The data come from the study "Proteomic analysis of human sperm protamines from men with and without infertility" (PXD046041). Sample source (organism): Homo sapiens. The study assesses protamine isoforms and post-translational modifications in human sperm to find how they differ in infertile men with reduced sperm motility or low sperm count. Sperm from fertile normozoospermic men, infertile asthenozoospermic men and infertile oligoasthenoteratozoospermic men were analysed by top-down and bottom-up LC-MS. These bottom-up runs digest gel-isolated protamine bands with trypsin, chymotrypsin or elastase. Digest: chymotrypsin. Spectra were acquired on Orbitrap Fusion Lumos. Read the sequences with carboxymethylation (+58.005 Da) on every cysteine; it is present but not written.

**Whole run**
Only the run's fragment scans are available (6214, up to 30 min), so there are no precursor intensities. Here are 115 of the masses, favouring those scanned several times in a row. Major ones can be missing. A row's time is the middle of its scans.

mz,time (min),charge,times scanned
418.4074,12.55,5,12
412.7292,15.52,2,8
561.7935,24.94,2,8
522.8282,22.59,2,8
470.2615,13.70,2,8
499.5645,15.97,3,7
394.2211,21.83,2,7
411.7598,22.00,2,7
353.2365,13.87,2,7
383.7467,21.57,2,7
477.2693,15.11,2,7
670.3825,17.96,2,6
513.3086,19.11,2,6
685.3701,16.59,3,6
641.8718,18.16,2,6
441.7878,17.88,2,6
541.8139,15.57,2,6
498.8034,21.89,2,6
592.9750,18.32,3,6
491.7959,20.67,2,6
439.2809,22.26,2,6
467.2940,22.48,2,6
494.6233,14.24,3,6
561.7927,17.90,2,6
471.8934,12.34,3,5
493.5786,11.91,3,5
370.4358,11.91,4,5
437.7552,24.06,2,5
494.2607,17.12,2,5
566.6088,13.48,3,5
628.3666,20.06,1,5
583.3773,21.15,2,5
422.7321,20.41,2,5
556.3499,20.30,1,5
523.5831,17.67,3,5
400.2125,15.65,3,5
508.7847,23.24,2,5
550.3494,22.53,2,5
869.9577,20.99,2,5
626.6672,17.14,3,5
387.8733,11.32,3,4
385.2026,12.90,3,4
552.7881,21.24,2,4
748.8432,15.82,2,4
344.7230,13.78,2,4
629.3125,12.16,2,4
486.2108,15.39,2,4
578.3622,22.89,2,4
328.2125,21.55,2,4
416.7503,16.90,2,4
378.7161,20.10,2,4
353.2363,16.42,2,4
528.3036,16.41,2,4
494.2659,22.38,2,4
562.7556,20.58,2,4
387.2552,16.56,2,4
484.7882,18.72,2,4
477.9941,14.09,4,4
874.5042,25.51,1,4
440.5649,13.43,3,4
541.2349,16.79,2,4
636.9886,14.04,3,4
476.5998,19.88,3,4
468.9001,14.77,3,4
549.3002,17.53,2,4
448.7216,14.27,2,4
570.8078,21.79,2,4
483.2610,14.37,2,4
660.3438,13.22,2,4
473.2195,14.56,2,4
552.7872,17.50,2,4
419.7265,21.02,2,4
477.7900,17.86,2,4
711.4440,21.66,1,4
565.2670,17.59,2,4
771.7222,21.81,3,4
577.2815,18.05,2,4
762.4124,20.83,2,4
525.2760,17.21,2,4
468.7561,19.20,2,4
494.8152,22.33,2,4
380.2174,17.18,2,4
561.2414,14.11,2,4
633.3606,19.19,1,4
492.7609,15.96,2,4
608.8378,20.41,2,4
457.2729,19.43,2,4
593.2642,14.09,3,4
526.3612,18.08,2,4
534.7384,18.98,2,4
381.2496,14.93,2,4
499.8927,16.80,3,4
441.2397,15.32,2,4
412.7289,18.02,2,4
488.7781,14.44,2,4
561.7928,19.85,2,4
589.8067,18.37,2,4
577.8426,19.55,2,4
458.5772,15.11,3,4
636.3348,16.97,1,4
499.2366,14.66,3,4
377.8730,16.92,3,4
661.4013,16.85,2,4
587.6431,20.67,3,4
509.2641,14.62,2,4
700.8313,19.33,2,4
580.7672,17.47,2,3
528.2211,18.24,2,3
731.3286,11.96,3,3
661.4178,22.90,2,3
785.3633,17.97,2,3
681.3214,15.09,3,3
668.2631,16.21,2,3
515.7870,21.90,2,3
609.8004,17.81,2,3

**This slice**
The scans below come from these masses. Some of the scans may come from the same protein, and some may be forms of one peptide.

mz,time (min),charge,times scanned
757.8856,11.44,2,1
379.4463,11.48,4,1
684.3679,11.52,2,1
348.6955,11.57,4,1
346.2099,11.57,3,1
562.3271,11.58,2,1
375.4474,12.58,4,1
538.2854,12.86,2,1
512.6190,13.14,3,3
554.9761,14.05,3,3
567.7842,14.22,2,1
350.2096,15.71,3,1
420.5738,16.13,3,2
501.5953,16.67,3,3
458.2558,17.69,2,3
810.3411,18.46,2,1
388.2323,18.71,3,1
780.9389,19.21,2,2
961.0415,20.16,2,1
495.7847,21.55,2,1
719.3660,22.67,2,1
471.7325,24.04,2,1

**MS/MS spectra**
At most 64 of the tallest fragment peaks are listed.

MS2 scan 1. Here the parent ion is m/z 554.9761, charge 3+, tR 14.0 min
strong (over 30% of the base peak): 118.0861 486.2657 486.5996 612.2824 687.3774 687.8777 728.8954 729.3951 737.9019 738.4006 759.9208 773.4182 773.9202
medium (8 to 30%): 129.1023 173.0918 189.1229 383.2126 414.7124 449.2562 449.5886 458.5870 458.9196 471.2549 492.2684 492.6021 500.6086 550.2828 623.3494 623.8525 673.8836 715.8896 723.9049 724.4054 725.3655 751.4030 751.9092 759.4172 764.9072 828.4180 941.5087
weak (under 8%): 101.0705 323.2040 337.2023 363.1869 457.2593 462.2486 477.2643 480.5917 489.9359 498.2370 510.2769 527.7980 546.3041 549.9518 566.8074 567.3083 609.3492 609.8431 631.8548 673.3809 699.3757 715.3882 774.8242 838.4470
Fragment ions:
y1 +V	118.0861
y2 +A	189.1229
b6²⁺	337.2023
b10²⁺	566.8074
b11²⁺ +I	623.3494
b12²⁺ +Q	687.3774
b13²⁺ +T	737.9019
b14²⁺ +A	773.4182
y13-H2O²⁺	715.3882
y13-NH3²⁺	715.8896
b13-H2O²⁺	728.8954
b13-NH3²⁺	729.3951
b14-NH3²⁺	764.9072
internal-SREI	486.2657
Q immonium	101.0705
b10²⁺ isotope	567.3083
b11²⁺ isotope	623.8525
b12²⁺ isotope	687.8777
b13²⁺ isotope	738.4006
b14²⁺ isotope	773.9202
Suggested sequence: SKRSTISSREIQTAV
ID confidence: 99%

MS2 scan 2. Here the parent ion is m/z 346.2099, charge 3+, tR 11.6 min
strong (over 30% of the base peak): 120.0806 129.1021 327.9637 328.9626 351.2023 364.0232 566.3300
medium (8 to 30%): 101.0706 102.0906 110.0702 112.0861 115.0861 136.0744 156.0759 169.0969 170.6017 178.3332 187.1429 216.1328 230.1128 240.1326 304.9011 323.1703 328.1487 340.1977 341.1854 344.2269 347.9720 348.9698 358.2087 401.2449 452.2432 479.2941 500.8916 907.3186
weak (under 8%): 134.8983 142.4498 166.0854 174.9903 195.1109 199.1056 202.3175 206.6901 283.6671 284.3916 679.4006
Fragment ions:
y1 +F	166.0854
y3 +KG	351.2023
y4 +K	479.2941
y5 +S	566.3300
y5²⁺	283.6671
y6 +I	679.4006
b4	358.2087
b2-NH3	169.0969
b3-NH3	240.1326
b3-H2O²⁺	120.0806
b4-H2O	340.1977
b4-NH3	341.1854
b4-H2O²⁺	170.6017
internal-GAT	230.1128
internal-SKK	344.2269
Suggested sequence: KGATISKKGF
ID confidence: 99%

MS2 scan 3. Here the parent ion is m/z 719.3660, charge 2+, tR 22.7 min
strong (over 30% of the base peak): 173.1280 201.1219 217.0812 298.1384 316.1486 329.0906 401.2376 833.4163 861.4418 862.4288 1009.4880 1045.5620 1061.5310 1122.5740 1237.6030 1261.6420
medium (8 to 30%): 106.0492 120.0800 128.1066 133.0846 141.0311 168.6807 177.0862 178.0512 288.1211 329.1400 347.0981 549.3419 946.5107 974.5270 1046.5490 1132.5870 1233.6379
Fragment ions:
y1 +S	106.0492
y2 +A	177.0862
y8	862.4288
y9 +F	1009.4880
y10 +I	1122.5740
y11 +D	1237.6030
b2 +VT	201.1219
b3 +D	316.1486
b7	861.4418
b8 +I	974.5270
b9 +A	1045.5620
b10 +S	1132.5870
b11 +E	1261.6420
y3-H2O	288.1211
b3-H2O	298.1384
a2	173.1280
a11	1233.6379
internal-TD	217.0812
F immonium	120.0800
Suggested sequence: VTDIFERIASEAS
ID confidence: 99%

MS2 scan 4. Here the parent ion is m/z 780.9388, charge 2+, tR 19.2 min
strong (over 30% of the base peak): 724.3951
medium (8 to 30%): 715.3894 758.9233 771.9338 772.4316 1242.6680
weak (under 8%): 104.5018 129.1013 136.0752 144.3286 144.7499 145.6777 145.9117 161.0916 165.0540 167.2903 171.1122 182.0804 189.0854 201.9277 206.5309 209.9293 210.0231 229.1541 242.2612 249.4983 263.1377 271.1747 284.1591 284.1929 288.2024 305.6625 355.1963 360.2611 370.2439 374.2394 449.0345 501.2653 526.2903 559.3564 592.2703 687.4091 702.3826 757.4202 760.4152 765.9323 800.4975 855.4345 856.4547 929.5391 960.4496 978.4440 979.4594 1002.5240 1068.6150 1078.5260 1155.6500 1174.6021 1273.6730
Fragment ions:
y2 +RL	288.2024
y5 +TAV	559.3564
y6 +Q	687.4091
y7 +I	800.4975
y8 +E	929.5391
b2 +ST	189.0854
b9	1002.5240
b11 +TA	1174.6021
b12 +V	1273.6730
b13²⁺ +R	715.3894
y2-NH3	271.1747
y3-NH3	370.2439
y9-NH3	1068.6150
y10-NH3	1155.6500
y11-NH3	1242.6680
b3-H2O	284.1591
b8-H2O	856.4547
a2	161.0916
parent-H2O²⁺	771.9338
internal-AV	171.1122
parent-H2O²⁺ isotope	772.4316
Suggested sequence: STISSREIQTAVRL
ID confidence: 99%

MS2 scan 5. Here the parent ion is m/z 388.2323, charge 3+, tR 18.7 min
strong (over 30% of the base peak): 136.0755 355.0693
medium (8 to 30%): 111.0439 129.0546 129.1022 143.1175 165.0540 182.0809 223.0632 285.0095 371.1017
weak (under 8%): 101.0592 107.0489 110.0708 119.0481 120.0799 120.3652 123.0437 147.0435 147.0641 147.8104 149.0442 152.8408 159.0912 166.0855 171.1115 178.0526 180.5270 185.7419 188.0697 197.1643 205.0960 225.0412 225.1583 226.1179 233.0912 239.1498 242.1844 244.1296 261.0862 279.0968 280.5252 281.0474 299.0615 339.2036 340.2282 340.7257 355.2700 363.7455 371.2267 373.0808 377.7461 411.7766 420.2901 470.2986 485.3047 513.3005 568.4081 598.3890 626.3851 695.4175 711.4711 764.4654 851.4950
Fragment ions:
y1 +Y	182.0809
b2 +KI	242.1844
b3 +L	355.2700
b4 +D	470.2986
b5 +K	598.3890
b7²⁺ +VG	377.7461
y2-NH3	279.0968
b2-NH3	225.1583
b6-H2O²⁺	340.2282
b6-NH3²⁺	340.7257
Y immonium	136.0755
Suggested sequence: KILDKVGINY
ID confidence: 98%

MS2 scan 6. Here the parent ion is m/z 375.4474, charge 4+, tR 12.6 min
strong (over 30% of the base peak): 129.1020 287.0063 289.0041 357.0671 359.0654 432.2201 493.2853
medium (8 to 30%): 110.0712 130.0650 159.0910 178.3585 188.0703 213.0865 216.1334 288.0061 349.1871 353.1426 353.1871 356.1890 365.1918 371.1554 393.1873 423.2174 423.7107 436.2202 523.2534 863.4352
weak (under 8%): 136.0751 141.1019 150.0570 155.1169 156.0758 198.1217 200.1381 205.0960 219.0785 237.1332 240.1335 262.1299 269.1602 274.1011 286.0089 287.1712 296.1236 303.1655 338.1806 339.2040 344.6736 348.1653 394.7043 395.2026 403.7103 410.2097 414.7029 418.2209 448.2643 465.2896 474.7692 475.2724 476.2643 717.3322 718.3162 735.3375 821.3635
Fragment ions:
y1 +M	150.0570
y3 +KA	349.1871
y4 +S	436.2202
y5 +S	523.2534
y5²⁺	262.1299
b4	493.2853
b6²⁺ +PD	353.1871
b7²⁺ +T	403.7103
b8 +G	863.4352
b8²⁺	432.2201
y7-H2O²⁺	338.1806
b2-NH3	240.1335
b3-NH3	339.2040
b4-H2O	475.2724
b4-NH3	476.2643
b6-NH3²⁺	344.6736
b7-H2O²⁺	394.7043
b8-H2O²⁺	423.2174
b8-NH3²⁺	423.7107
a4	465.2896
internal-SKA-H2O	269.1602
internal-DTG	274.1011
internal-SKA	287.1712
internal-SSK	303.1655
internal-QVH	365.1918
internal-PDTG	371.1554
H immonium	110.0712
Suggested sequence: KQVHPDTGISSKAM
ID confidence: 99%

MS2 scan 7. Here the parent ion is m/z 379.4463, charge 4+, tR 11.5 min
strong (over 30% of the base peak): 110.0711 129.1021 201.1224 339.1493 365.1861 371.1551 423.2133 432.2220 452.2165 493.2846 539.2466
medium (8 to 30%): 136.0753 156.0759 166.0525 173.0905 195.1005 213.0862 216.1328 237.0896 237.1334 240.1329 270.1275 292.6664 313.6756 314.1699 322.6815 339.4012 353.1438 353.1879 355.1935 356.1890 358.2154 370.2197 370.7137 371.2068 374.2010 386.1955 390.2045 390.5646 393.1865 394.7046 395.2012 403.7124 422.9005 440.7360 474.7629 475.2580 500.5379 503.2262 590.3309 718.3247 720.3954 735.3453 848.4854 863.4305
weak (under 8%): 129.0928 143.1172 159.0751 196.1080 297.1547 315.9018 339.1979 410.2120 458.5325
Against scan 6, the neutral mass is about 16.00 Da heavier. The peaks in common include that scan's b4, b6²⁺, b7²⁺, b8 and b8²⁺. Shifted by that mass, divided by the ion's charge: that scan's y1 to 166.0525, y3 to 365.1861, y4 to 452.2165, y5 to 539.2466, y5²⁺ to 270.1275.
Fragment ions:
y1 +M(ox)	166.0525
y2 +A	237.0896
y3 +K	365.1861
y4 +S	452.2165
y5 +S	539.2466
y5²⁺	270.1275
b4	493.2846
b5 +P	590.3309
b6²⁺ +D	353.1879
b7²⁺ +T	403.7124
b8 +G	863.4305
b8²⁺	432.2220
b10³⁺ +IS	355.1935
y2-CH4SO	173.0905
y10-NH3²⁺	503.2262
b2-NH3	240.1329
b3-NH3	339.1979
b7-H2O²⁺	394.7046
b7-NH3²⁺	395.2012
b8-H2O²⁺	423.2133
internal-TG	159.0751
internal-IS	201.1224
internal-PD	213.0862
internal-SK	216.1328
internal-VH	237.1334
internal-PDTG	371.1551
internal-SSKA	374.2010
H immonium	110.0711
Suggested sequence: KQVHPDTGISSKAM(ox)
ID confidence: 99%

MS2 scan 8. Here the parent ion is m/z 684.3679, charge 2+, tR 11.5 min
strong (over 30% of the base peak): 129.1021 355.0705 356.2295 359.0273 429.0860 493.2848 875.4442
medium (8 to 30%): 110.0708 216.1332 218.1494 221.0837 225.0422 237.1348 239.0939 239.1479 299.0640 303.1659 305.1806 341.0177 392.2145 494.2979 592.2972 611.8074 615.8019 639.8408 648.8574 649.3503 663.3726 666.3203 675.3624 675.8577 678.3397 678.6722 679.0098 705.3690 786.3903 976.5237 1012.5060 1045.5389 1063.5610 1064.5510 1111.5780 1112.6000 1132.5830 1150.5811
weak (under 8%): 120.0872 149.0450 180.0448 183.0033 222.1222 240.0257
Relative to scan 6, this peptide measures about 131.04 Da lighter. Shared peaks include scan 6's b4. Shifted by that mass: scan 6's y3 to 218.1494 (y2 here), y4 to 305.1806 (y3 here), y5 to 392.2145 (y4 here).
Fragment ions:
y2 +KA	218.1494
y3 +S	305.1806
y4 +S	392.2145
y7 +TGI	663.3726
y9 +PD	875.4442
y10 +H	1012.5060
y11 +V	1111.5780
b3 +KQV	356.2295
b4 +H	493.2848
b6 +PD	705.3690
b9 +TGI	976.5237
b10 +S	1063.5610
b11 +S	1150.5811
b12²⁺ +K	639.8408
y12-NH3²⁺	611.8074
b2-H2O	239.1479
b10-H2O	1045.5389
b11-H2O	1132.5830
parent-H2O²⁺	675.3624
parent-NH3²⁺	675.8577
internal-SK	216.1332
internal-VH	237.1348
internal-SSK	303.1659
H immonium	110.0708
Suggested sequence: KQVHPDTGISSKA
ID confidence: 99%

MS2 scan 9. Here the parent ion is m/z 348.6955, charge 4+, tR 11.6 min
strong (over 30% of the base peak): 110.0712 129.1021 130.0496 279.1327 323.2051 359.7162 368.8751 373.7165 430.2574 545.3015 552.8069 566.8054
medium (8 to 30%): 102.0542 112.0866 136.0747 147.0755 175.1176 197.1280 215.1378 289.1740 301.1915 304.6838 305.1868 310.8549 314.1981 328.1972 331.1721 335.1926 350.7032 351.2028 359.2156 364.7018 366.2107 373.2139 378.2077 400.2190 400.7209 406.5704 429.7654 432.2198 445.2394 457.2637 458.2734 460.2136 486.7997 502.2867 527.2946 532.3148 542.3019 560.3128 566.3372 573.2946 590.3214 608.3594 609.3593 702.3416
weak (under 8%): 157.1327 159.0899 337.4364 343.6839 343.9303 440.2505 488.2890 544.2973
Fragment ions:
y1 +Q	147.0755
y4 +REI	545.3015
b5	560.3128
b9²⁺	502.2867
b9³⁺	335.1926
b10²⁺ +E	566.8054
b10³⁺	378.2077
y1-NH3	130.0496
y4-H2O	527.2946
y6-NH3	702.3416
b5-H2O	542.3019
b6-H2O²⁺	328.1972
a5	532.3148
internal-SSR	331.1721
internal-RSTI	458.2734
internal-SSRE	460.2136
E immonium	102.0542
R-NH3 immonium	112.0866
Suggested sequence: SKRSTISSREIQ
ID confidence: 90%

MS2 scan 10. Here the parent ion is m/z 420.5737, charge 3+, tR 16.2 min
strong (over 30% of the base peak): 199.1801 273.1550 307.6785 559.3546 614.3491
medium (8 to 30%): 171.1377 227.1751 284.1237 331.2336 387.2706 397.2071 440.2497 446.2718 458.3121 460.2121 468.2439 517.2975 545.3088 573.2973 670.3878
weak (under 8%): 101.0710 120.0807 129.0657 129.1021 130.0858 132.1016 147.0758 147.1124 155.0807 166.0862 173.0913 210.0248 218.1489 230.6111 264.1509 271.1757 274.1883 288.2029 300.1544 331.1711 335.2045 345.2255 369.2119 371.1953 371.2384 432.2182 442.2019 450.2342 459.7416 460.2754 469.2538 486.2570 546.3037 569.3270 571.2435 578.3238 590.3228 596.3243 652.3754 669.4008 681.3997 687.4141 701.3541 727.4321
Relative to scan 4, the neutral mass is about 301.16 Da lighter. Recurring here: scan 4's y2, y5 and y6. Moved by the same mass: scan 4's b9 to 701.3541 (b6 here).
Fragment ions:
y1 +L	132.1016
y2 +R	288.2029
y3 +V	387.2706
y4 +A	458.3121
y5 +T	559.3546
y6 +Q	687.4141
b3 +SSR	331.1711
b4 +E	460.2121
b4²⁺	230.6111
b5 +I	573.2973
b6 +Q	701.3541
y2-NH3	271.1757
y6-H2O	669.4008
y6-NH3	670.3878
y6-H2O²⁺	335.2045
y10-NH3²⁺	578.3238
b4-H2O	442.2019
a2	147.0758
a4	432.2182
Q immonium	101.0710
Suggested sequence: SSREIQTAVRL
ID confidence: 98%

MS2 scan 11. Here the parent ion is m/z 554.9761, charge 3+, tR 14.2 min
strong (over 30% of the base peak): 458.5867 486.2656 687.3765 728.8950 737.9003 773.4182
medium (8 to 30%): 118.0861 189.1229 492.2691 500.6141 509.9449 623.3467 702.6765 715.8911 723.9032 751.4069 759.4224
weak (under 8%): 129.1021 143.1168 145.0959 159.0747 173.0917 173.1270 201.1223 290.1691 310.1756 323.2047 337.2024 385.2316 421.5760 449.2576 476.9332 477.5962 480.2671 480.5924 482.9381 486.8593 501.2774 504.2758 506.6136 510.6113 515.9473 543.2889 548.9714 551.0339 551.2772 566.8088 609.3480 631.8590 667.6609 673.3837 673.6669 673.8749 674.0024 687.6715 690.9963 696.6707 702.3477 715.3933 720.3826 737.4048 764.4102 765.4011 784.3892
Same precursor as scan 1 and at about the same time. Recurring here: that scan's b6²⁺, b10²⁺, b11²⁺, b12²⁺, b13²⁺, b14²⁺, y1 and y2.
Fragment ions:
y1 +V	118.0861
y2 +A	189.1229
y3 +T	290.1691
b6²⁺	337.2024
b10²⁺	566.8088
b11²⁺ +I	623.3467
b12²⁺ +Q	687.3765
b13²⁺ +T	737.9003
b14²⁺ +A	773.4182
y13-H2O²⁺	715.3933
b5-NH3	543.2889
b13-H2O²⁺	728.8950
b14-H2O²⁺	764.4102
parent-H2O³⁺	548.9714
internal-TA-CO	145.0959
internal-TA	173.0917
internal-IS-CO	173.1270
internal-IS	201.1223
internal-SREI	486.2656
Suggested sequence: SKRSTISSREIQTAV
ID confidence: 90%

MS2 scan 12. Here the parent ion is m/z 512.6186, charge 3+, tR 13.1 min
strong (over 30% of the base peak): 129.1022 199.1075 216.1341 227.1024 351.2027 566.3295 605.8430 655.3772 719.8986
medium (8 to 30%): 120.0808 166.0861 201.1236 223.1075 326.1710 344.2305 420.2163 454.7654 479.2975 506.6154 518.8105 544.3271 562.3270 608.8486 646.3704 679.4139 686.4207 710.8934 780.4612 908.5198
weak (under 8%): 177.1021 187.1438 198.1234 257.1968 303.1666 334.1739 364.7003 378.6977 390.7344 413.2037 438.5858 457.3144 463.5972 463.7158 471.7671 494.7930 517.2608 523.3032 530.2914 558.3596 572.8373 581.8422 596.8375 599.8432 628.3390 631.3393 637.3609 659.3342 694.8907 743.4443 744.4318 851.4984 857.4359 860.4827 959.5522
Against scan 2, the neutral mass is about 499.23 Da heavier. The peaks in common include scan 2's y1, y3, y4, y5 and y6. Moved by the same mass: that scan's b4 to 857.4359 (b9 here).
Fragment ions:
y1 +F	166.0861
y2 +G	223.1075
y3 +K	351.2027
y4 +K	479.2975
y5 +S	566.3295
y6 +I	679.4139
y7 +T	780.4612
y7²⁺	390.7344
y8 +A	851.4984
y9 +G	908.5198
y9²⁺	454.7654
y10²⁺ +K	518.8105
y11²⁺ +S	562.3270
y12²⁺ +S	605.8430
y13²⁺ +V	655.3772
y14²⁺ +E	719.8986
b2 +PE	227.1024
b3 +V	326.1710
b4 +S	413.2037
b8²⁺	378.6977
b9 +T	857.4359
y3-NH3	334.1739
y12-H2O²⁺	596.8375
y13-H2O²⁺	646.3704
y14-H2O²⁺	710.8934
b9-H2O²⁺	420.2163
a2	199.1075
parent-H2O³⁺	506.6154
internal-SK-H2O	198.1234
internal-IS	201.1236
internal-SK	216.1341
internal-KK	257.1968
internal-SSK	303.1666
internal-SKK	344.2305
internal-ISKK	457.3144
F immonium	120.0808
Suggested sequence: PEVSSKGATISKKGF
ID confidence: 99%

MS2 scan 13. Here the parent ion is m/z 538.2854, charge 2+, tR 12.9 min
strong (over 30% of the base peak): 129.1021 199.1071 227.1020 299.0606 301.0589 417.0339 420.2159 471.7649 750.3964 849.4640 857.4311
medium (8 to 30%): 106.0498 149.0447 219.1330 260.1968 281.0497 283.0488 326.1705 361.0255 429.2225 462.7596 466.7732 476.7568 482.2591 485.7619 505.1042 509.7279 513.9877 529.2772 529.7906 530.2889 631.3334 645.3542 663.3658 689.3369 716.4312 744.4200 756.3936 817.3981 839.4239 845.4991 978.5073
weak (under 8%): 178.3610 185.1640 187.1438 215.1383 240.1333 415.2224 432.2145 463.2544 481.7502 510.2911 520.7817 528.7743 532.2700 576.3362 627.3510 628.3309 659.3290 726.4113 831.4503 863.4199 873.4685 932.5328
Relative to scan 12, this peptide measures about 460.28 Da lighter. Shared peaks include scan 12's b2, b3 and b9. Shifted by that mass: that scan's y5 to 106.0498 (y1 here), y6 to 219.1330 (y2 here).
Fragment ions:
y1 +S	106.0498
y2 +I	219.1330
y6	576.3362
y7 +S	663.3658
y8 +S	750.3964
y9 +V	849.4640
y10 +E	978.5073
b2 +PE	227.1020
b3 +V	326.1705
b6 +SSK	628.3309
b8 +GA	756.3936
b9 +T	857.4311
b9²⁺	429.2225
b10²⁺ +I	485.7619
y7-H2O	645.3542
y9-H2O	831.4503
b9-H2O	839.4239
b9-H2O²⁺	420.2159
b10-H2O²⁺	476.7568
a2	199.1071
parent-H2O²⁺	529.2772
internal-TI-CO	187.1438
internal-TI	215.1383
Suggested sequence: PEVSSKGATIS
ID confidence: 99%

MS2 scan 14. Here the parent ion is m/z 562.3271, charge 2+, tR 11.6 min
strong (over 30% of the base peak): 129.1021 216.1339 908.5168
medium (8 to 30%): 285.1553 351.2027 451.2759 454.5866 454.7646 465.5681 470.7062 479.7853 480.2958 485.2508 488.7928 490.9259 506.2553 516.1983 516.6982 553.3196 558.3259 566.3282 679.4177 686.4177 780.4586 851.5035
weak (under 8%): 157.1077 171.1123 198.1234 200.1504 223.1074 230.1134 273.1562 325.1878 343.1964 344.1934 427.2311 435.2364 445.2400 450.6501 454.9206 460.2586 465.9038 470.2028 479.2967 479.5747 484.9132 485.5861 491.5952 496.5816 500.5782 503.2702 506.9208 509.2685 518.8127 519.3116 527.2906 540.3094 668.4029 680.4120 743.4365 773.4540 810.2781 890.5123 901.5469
Against scan 2, the neutral mass is about 87.03 Da heavier. Recurring here: that scan's y3, y4 and y5. Moved by the same mass: scan 2's b4 to 445.2400 (b5 here).
Fragment ions:
y2 +GF	223.1074
y3 +K	351.2027
y4 +K	479.2967
y5 +S	566.3282
y6 +I	679.4177
y7 +T	780.4586
y8 +A	851.5035
y9 +G	908.5168
y9²⁺	454.7646
y10²⁺ +K	518.8127
b2 +SK	216.1339
b3 +G	273.1562
b4 +A	344.1934
b5 +T	445.2400
b6 +I	558.3259
b8 +SK	773.4540
b9 +K	901.5469
b9²⁺	451.2759
b10²⁺ +G	479.7853
y9-H2O	890.5123
b2-H2O	198.1234
b5-H2O	427.2311
b6-H2O	540.3094
parent-H2O²⁺	553.3196
internal-GAT	230.1134
internal-GATI	343.1964
y10²⁺ isotope	519.3116
Suggested sequence: SKGATISKKGF
ID confidence: 99%

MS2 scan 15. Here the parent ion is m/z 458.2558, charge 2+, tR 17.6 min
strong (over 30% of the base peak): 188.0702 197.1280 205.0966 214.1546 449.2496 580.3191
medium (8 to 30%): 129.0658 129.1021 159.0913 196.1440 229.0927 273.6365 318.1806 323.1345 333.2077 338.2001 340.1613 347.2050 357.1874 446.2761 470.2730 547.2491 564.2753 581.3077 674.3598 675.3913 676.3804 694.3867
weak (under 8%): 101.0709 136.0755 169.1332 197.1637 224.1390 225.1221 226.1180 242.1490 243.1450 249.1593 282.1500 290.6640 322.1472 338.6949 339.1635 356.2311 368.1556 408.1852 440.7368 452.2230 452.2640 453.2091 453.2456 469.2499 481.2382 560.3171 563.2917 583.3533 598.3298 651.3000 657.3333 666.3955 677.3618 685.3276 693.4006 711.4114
Fragment ions:
y1 +W	205.0966
y2 +I	318.1806
y3 +K	446.2761
y4 +N	560.3171
y5 +N	674.3598
b2 +QI	242.1490
b5 +NNK	598.3298
b6 +I	711.4114
y5-NH3	657.3333
b2-H2O	224.1390
b2-NH3	225.1221
b3-NH3	339.1635
b4-H2O	452.2230
b4-NH3	453.2091
b5-H2O	580.3191
b5-NH3	581.3077
b5-H2O²⁺	290.6640
b6-H2O	693.4006
b6-NH3	694.3867
b6-H2O²⁺	347.2050
a1	101.0709
a2	214.1546
parent-H2O²⁺	449.2496
internal-NN	229.0927
internal-NK	243.1450
internal-NKI	356.2311
internal-NNK	357.1874
internal-INNK	470.2730
W immonium	159.0913
Suggested sequence: QINNKIW
ID confidence: 99%

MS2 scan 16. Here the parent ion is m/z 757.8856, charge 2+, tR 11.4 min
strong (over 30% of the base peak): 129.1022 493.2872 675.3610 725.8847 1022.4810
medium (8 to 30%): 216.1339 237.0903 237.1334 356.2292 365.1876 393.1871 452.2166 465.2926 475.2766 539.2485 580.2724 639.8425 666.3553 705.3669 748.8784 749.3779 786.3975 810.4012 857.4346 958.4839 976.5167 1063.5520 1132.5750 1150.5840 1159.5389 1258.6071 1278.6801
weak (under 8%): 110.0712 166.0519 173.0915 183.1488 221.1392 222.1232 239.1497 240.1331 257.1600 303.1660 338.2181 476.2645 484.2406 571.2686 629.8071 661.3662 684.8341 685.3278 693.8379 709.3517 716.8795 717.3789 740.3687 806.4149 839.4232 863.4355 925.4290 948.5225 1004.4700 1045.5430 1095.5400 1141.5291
Same neutral mass as scan 7, at another charge and at about the same time. Recurring here: scan 7's b4, b8, y1, y2, y3, y4 and y5.
Fragment ions:
y1 +M(ox)	166.0519
y2 +A	237.0903
y3 +K	365.1876
y4 +S	452.2166
y5 +S	539.2485
y7 +GI	709.3517
y8 +T	810.4012
y9 +D	925.4290
y10 +P	1022.4810
y11 +H	1159.5389
y11²⁺	580.2724
y12 +V	1258.6071
y12²⁺	629.8071
y13²⁺ +Q	693.8379
b2 +KQ	257.1600
b3 +V	356.2292
b4 +H	493.2872
b6 +PD	705.3669
b7 +T	806.4149
b8 +G	863.4355
b9 +I	976.5167
b10 +S	1063.5520
b11 +S	1150.5840
b12 +K	1278.6801
b12²⁺	639.8425
b13²⁺ +A	675.3610
y2-CH4SO	173.0915
y10-CH4SO	958.4839
y10-H2O	1004.4700
y11-CH4SO	1095.5400
y11-H2O	1141.5291
y11-H2O²⁺	571.2686
y13-H2O²⁺	684.8341
y13-NH3²⁺	685.3278
b2-H2O	239.1497
b2-NH3	240.1331
b3-H2O	338.2181
b4-H2O	475.2766
b4-NH3	476.2645
b10-H2O	1045.5430
b11-H2O	1132.5750
b13-H2O²⁺	666.3553
a4	465.2926
a9	948.5225
parent-CH4SO²⁺	725.8847
parent-H2O²⁺	748.8784
parent-NH3²⁺	749.3779
internal-SK	216.1339
internal-VH	237.1334
internal-SSK	303.1660
internal-PDTGI	484.2406
H immonium	110.0712
Suggested sequence: KQVHPDTGISSKAM(ox)
ID confidence: 99%

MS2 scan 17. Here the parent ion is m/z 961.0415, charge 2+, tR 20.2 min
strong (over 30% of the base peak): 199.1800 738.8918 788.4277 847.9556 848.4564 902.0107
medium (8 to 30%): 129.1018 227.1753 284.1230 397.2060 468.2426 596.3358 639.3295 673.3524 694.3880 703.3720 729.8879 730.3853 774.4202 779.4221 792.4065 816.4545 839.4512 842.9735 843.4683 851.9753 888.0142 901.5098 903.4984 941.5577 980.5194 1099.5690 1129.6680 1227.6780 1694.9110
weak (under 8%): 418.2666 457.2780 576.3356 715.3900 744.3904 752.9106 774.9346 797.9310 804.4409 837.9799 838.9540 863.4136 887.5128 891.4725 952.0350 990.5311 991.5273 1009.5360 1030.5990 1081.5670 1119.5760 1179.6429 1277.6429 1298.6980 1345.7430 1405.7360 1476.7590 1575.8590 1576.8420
Fragment ions:
y4	418.2666
y6 +GT	576.3356
y8 +SE	792.4065
y9 +V	891.4725
y11 +HA	1099.5690
y12 +K	1227.6780
y13 +A	1298.6980
y17	1694.9110
y17²⁺	847.9556
b2 +LL	227.1753
b10	1030.5990
b11 +V	1129.6680
b13 +SE	1345.7430
b16²⁺ +GTK	816.4545
b17²⁺ +A	851.9753
b18²⁺ +V	901.5098
y11-H2O	1081.5670
y17-H2O²⁺	838.9540
y17-NH3²⁺	839.4512
b9-H2O	941.5577
b17-H2O²⁺	842.9735
b17-NH3²⁺	843.4683
a2	199.1800
parent-H2O²⁺	952.0350
internal-PGE	284.1230
internal-LPGE	397.2060
internal-PGELA	468.2426
internal-PGELAK	596.3358
y17²⁺ isotope	848.4564
b18²⁺ isotope	902.0107
Suggested sequence: LLPGELAKHAVSEGTKAVT
ID confidence: 99%

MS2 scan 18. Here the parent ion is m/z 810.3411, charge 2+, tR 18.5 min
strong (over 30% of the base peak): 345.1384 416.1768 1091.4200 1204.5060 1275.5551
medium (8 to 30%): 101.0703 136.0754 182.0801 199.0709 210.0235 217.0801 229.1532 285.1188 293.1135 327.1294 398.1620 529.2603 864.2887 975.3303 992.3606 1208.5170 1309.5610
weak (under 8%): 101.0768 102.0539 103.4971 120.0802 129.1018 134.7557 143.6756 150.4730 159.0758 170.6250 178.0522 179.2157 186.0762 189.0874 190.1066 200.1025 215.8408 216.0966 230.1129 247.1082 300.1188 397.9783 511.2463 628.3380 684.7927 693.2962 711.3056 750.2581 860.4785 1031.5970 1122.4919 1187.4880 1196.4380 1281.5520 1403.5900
Fragment ions:
y1 +Y	182.0801
y6	750.2581
y7 +N	864.2887
y8 +Q	992.3606
y9 +V	1091.4200
y10 +I	1204.5060
y11 +A	1275.5551
y12 +Q	1403.5900
b2 +DT	217.0801
b3 +Q	345.1384
b4 +A	416.1768
b5 +I	529.2603
b6 +V	628.3380
b11	1208.5170
b12 +T	1309.5610
y2-H2O	293.1135
y8-NH3	975.3303
y10-NH3	1187.4880
b2-H2O	199.0709
b3-H2O	327.1294
b4-H2O	398.1620
b5-H2O	511.2463
a2	189.0874
internal-QA	200.1025
internal-TQ	230.1129
Q immonium	101.0703
E immonium	102.0539
Y immonium	136.0754
Suggested sequence: DTQAIVQNNDSTEY and a sodium ion in place of a proton (+21.982 Da), position not fixed by the fragments
ID confidence: 90%

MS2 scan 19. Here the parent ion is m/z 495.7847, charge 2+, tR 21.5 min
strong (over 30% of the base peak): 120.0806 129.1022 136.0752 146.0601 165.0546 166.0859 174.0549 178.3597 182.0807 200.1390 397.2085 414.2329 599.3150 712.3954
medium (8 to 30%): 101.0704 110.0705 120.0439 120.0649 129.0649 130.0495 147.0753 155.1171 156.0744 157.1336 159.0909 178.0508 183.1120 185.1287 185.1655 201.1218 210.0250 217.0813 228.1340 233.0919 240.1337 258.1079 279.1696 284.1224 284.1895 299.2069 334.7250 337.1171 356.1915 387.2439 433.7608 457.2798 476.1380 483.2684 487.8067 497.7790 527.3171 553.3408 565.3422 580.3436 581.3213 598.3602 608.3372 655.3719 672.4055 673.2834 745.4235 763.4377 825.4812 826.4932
Fragment ions:
y1 +F	166.0859
y2 +I	279.1696
y6	763.4377
b2 +NI	228.1340
b3 +Q	356.1915
b5 +KD	599.3150
b6 +L	712.3954
b7 +I	825.4812
y6-H2O	745.4235
a2	200.1390
Q immonium	101.0704
F immonium	120.0806
Suggested sequence: NIQKDLIF
ID confidence: 98%

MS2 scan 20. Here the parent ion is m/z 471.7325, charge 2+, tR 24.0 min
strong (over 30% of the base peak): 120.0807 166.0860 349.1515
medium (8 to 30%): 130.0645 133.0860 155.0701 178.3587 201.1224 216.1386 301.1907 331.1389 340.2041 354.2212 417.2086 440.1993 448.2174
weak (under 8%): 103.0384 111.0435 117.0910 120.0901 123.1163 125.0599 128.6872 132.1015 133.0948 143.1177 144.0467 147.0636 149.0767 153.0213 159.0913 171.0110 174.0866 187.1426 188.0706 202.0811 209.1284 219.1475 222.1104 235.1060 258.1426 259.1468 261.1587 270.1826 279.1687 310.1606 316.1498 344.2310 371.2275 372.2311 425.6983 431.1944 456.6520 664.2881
Fragment ions:
y1 +F	166.0860
y2 +I	279.1687
b2 +NS	202.0811
b3 +F	349.1515
b4 +V	448.2174
b6 +TD	664.2881
y2-H2O	261.1587
b3-H2O	331.1389
b4-NH3	431.1944
a2	174.0866
internal-VT	201.1224
internal-SF	235.1060
internal-VTD	316.1498
F immonium	120.0807
Suggested sequence: NSFVTDIF
ID confidence: 99%

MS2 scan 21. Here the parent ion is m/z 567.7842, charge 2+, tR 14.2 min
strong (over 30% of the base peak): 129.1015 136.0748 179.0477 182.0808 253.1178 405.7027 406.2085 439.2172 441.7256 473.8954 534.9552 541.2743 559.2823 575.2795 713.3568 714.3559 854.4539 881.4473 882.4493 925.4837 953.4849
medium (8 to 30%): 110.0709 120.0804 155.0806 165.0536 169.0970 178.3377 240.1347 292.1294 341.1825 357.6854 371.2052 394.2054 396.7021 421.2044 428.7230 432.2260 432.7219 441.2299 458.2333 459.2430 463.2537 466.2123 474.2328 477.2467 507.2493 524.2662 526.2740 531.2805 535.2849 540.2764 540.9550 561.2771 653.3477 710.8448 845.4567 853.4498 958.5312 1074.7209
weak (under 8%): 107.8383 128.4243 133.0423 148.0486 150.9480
Fragment ions:
y1 +Y	182.0808
y2 +A	253.1178
y4 +PA	421.2044
y6 +PG	575.2795
b3 +RVD	371.2052
b4 +S	458.2333
b5 +T	559.2823
b7 +PG	713.3568
b8²⁺ +P	405.7027
b9 +A	881.4473
b9²⁺	441.2299
b5-H2O	541.2743
b8-H2O²⁺	396.7021
b9-H2O²⁺	432.2260
b9-NH3²⁺	432.7219
a9	853.4498
internal-PAA	240.1347
internal-PGPAA	394.2054
Y immonium	136.0748
b8²⁺ isotope	406.2085
b7 isotope	714.3559
a9 isotope	854.4539
b9 isotope	882.4493
Suggested sequence: RVDSTPGPAAY selected as M+1
ID confidence: 99%

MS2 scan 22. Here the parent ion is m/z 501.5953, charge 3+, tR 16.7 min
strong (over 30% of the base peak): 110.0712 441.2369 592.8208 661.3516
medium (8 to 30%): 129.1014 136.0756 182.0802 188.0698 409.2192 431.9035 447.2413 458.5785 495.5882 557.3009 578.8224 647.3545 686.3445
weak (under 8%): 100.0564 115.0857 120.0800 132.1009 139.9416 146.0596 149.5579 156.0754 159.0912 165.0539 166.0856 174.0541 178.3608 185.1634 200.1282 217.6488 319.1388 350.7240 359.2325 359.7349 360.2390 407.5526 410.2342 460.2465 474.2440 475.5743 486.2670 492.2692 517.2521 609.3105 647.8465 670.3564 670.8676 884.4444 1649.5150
Fragment ions:
y1 +Y	182.0802
y2 +H	319.1388
y7²⁺	409.2192
y9²⁺ +SE	517.2521
y11²⁺ +IA	609.3105
y12³⁺ +R	458.5785
b5	557.3009
b6 +E	686.3445
b11²⁺	592.8208
b12²⁺ +H	661.3516
parent-H2O³⁺	495.5882
H immonium	110.0712
Y immonium	136.0756
Suggested sequence: ERIASEASRLAHY
ID confidence: 99%

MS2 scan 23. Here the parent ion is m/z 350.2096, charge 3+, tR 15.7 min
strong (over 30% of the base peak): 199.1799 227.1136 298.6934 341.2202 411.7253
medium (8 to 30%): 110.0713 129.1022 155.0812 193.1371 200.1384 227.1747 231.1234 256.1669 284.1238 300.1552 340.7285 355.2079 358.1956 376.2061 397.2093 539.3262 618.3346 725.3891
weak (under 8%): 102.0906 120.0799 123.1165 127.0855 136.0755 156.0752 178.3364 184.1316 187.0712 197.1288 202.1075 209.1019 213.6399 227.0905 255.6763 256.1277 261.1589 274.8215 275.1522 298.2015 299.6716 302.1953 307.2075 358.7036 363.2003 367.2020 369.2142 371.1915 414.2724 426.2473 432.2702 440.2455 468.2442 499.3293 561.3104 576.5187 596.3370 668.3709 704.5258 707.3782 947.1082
Relative to scan 17, the neutral mass is about 872.46 Da lighter. The peaks in common include that scan's b2. Moved by the same mass, divided by the ion's charge: scan 17's y11 to 227.1136 (y2 here), y12 to 355.2079 (y3 here), y13 to 426.2473 (y4 here), y17²⁺ to 411.7253 (y8²⁺ here).
Fragment ions:
y2 +HA	227.1136
y3 +K	355.2079
y4 +A	426.2473
y5 +L	539.3262
y6 +E	668.3709
y7 +G	725.3891
y7²⁺	363.2003
y8²⁺ +P	411.7253
y8³⁺	274.8215
b2 +LL	227.1747
y2-H2O	209.1019
y7-H2O	707.3782
a2	199.1799
internal-PGE	284.1238
internal-GEL	300.1552
internal-GELA	371.1915
internal-LPGE	397.2093
internal-PGELA	468.2442
internal-PGELAK	596.3370
H immonium	110.0713
Suggested sequence: LLPGELAKHA
ID confidence: 99%

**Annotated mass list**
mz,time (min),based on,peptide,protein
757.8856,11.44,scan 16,KQVHPDTGISSKAM(ox),H2BC1 (or a close relative)
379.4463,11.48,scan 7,KQVHPDTGISSKAM(ox),H2BC1 (or a close relative)
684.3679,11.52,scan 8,KQVHPDTGISSKA,H2BC1 (or a close relative)
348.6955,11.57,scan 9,SKRSTISSREIQ,H2BC1
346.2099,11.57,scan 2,KGATISKKGF,H2BC1
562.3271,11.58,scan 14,SKGATISKKGF,H2BC1
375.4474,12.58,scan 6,KQVHPDTGISSKAM,H2BC1 (or a close relative)
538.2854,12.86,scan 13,PEVSSKGATIS,H2BC1
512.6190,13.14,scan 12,PEVSSKGATISKKGF,H2BC1
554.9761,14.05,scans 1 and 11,SKRSTISSREIQTAV,H2BC1
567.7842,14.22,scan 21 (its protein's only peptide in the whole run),RVDSTPGPAAY selected as M+1,CIMAP1A (rests on one peptide)
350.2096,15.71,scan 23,LLPGELAKHA,H2BC1 (or a close relative)
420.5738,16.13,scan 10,SSREIQTAVRL,H2BC1
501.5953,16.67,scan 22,ERIASEASRLAHY,H2BC1 (or a close relative)
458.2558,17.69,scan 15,QINNKIW,"LALBA of Bos taurus, a contaminant"
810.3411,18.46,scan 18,DTQAIVQNNDSTEY with a sodium ion in place of a proton (+21.982 Da); the site is not settled,"LALBA of Bos taurus, a contaminant"
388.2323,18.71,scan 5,KILDKVGINY,"LALBA of Bos taurus, a contaminant"
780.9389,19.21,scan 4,STISSREIQTAVRL,H2BC1
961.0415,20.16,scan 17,LLPGELAKHAVSEGTKAVT,H2BC1 (or a close relative)
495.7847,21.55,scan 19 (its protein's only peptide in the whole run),NIQKDLIF,LDHC (rests on one peptide)
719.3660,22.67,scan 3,VTDIFERIASEAS,H2BC1
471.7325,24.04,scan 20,NSFVTDIF,H2BC1

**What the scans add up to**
- Scans 1, 2, 3, 4, 6, 7, 8, 9, 10, 11, 12, 13, 14, 16, 17, 20, 22 and 23: 15 peptides of Histone H2B type 1-A (H2BC1, Q96A08). These scans cover residues 2-16, 48-61 and 65-121 of its 127 residues. 5 of the peptides could also come from a close relative.
- Scans 5, 15 and 18: 3 peptides of Alpha-lactalbumin (LALBA, P00711, Bos taurus), a common contaminant. These scans cover residues 56-69, 73-79 and 113-122 of its 142 residues.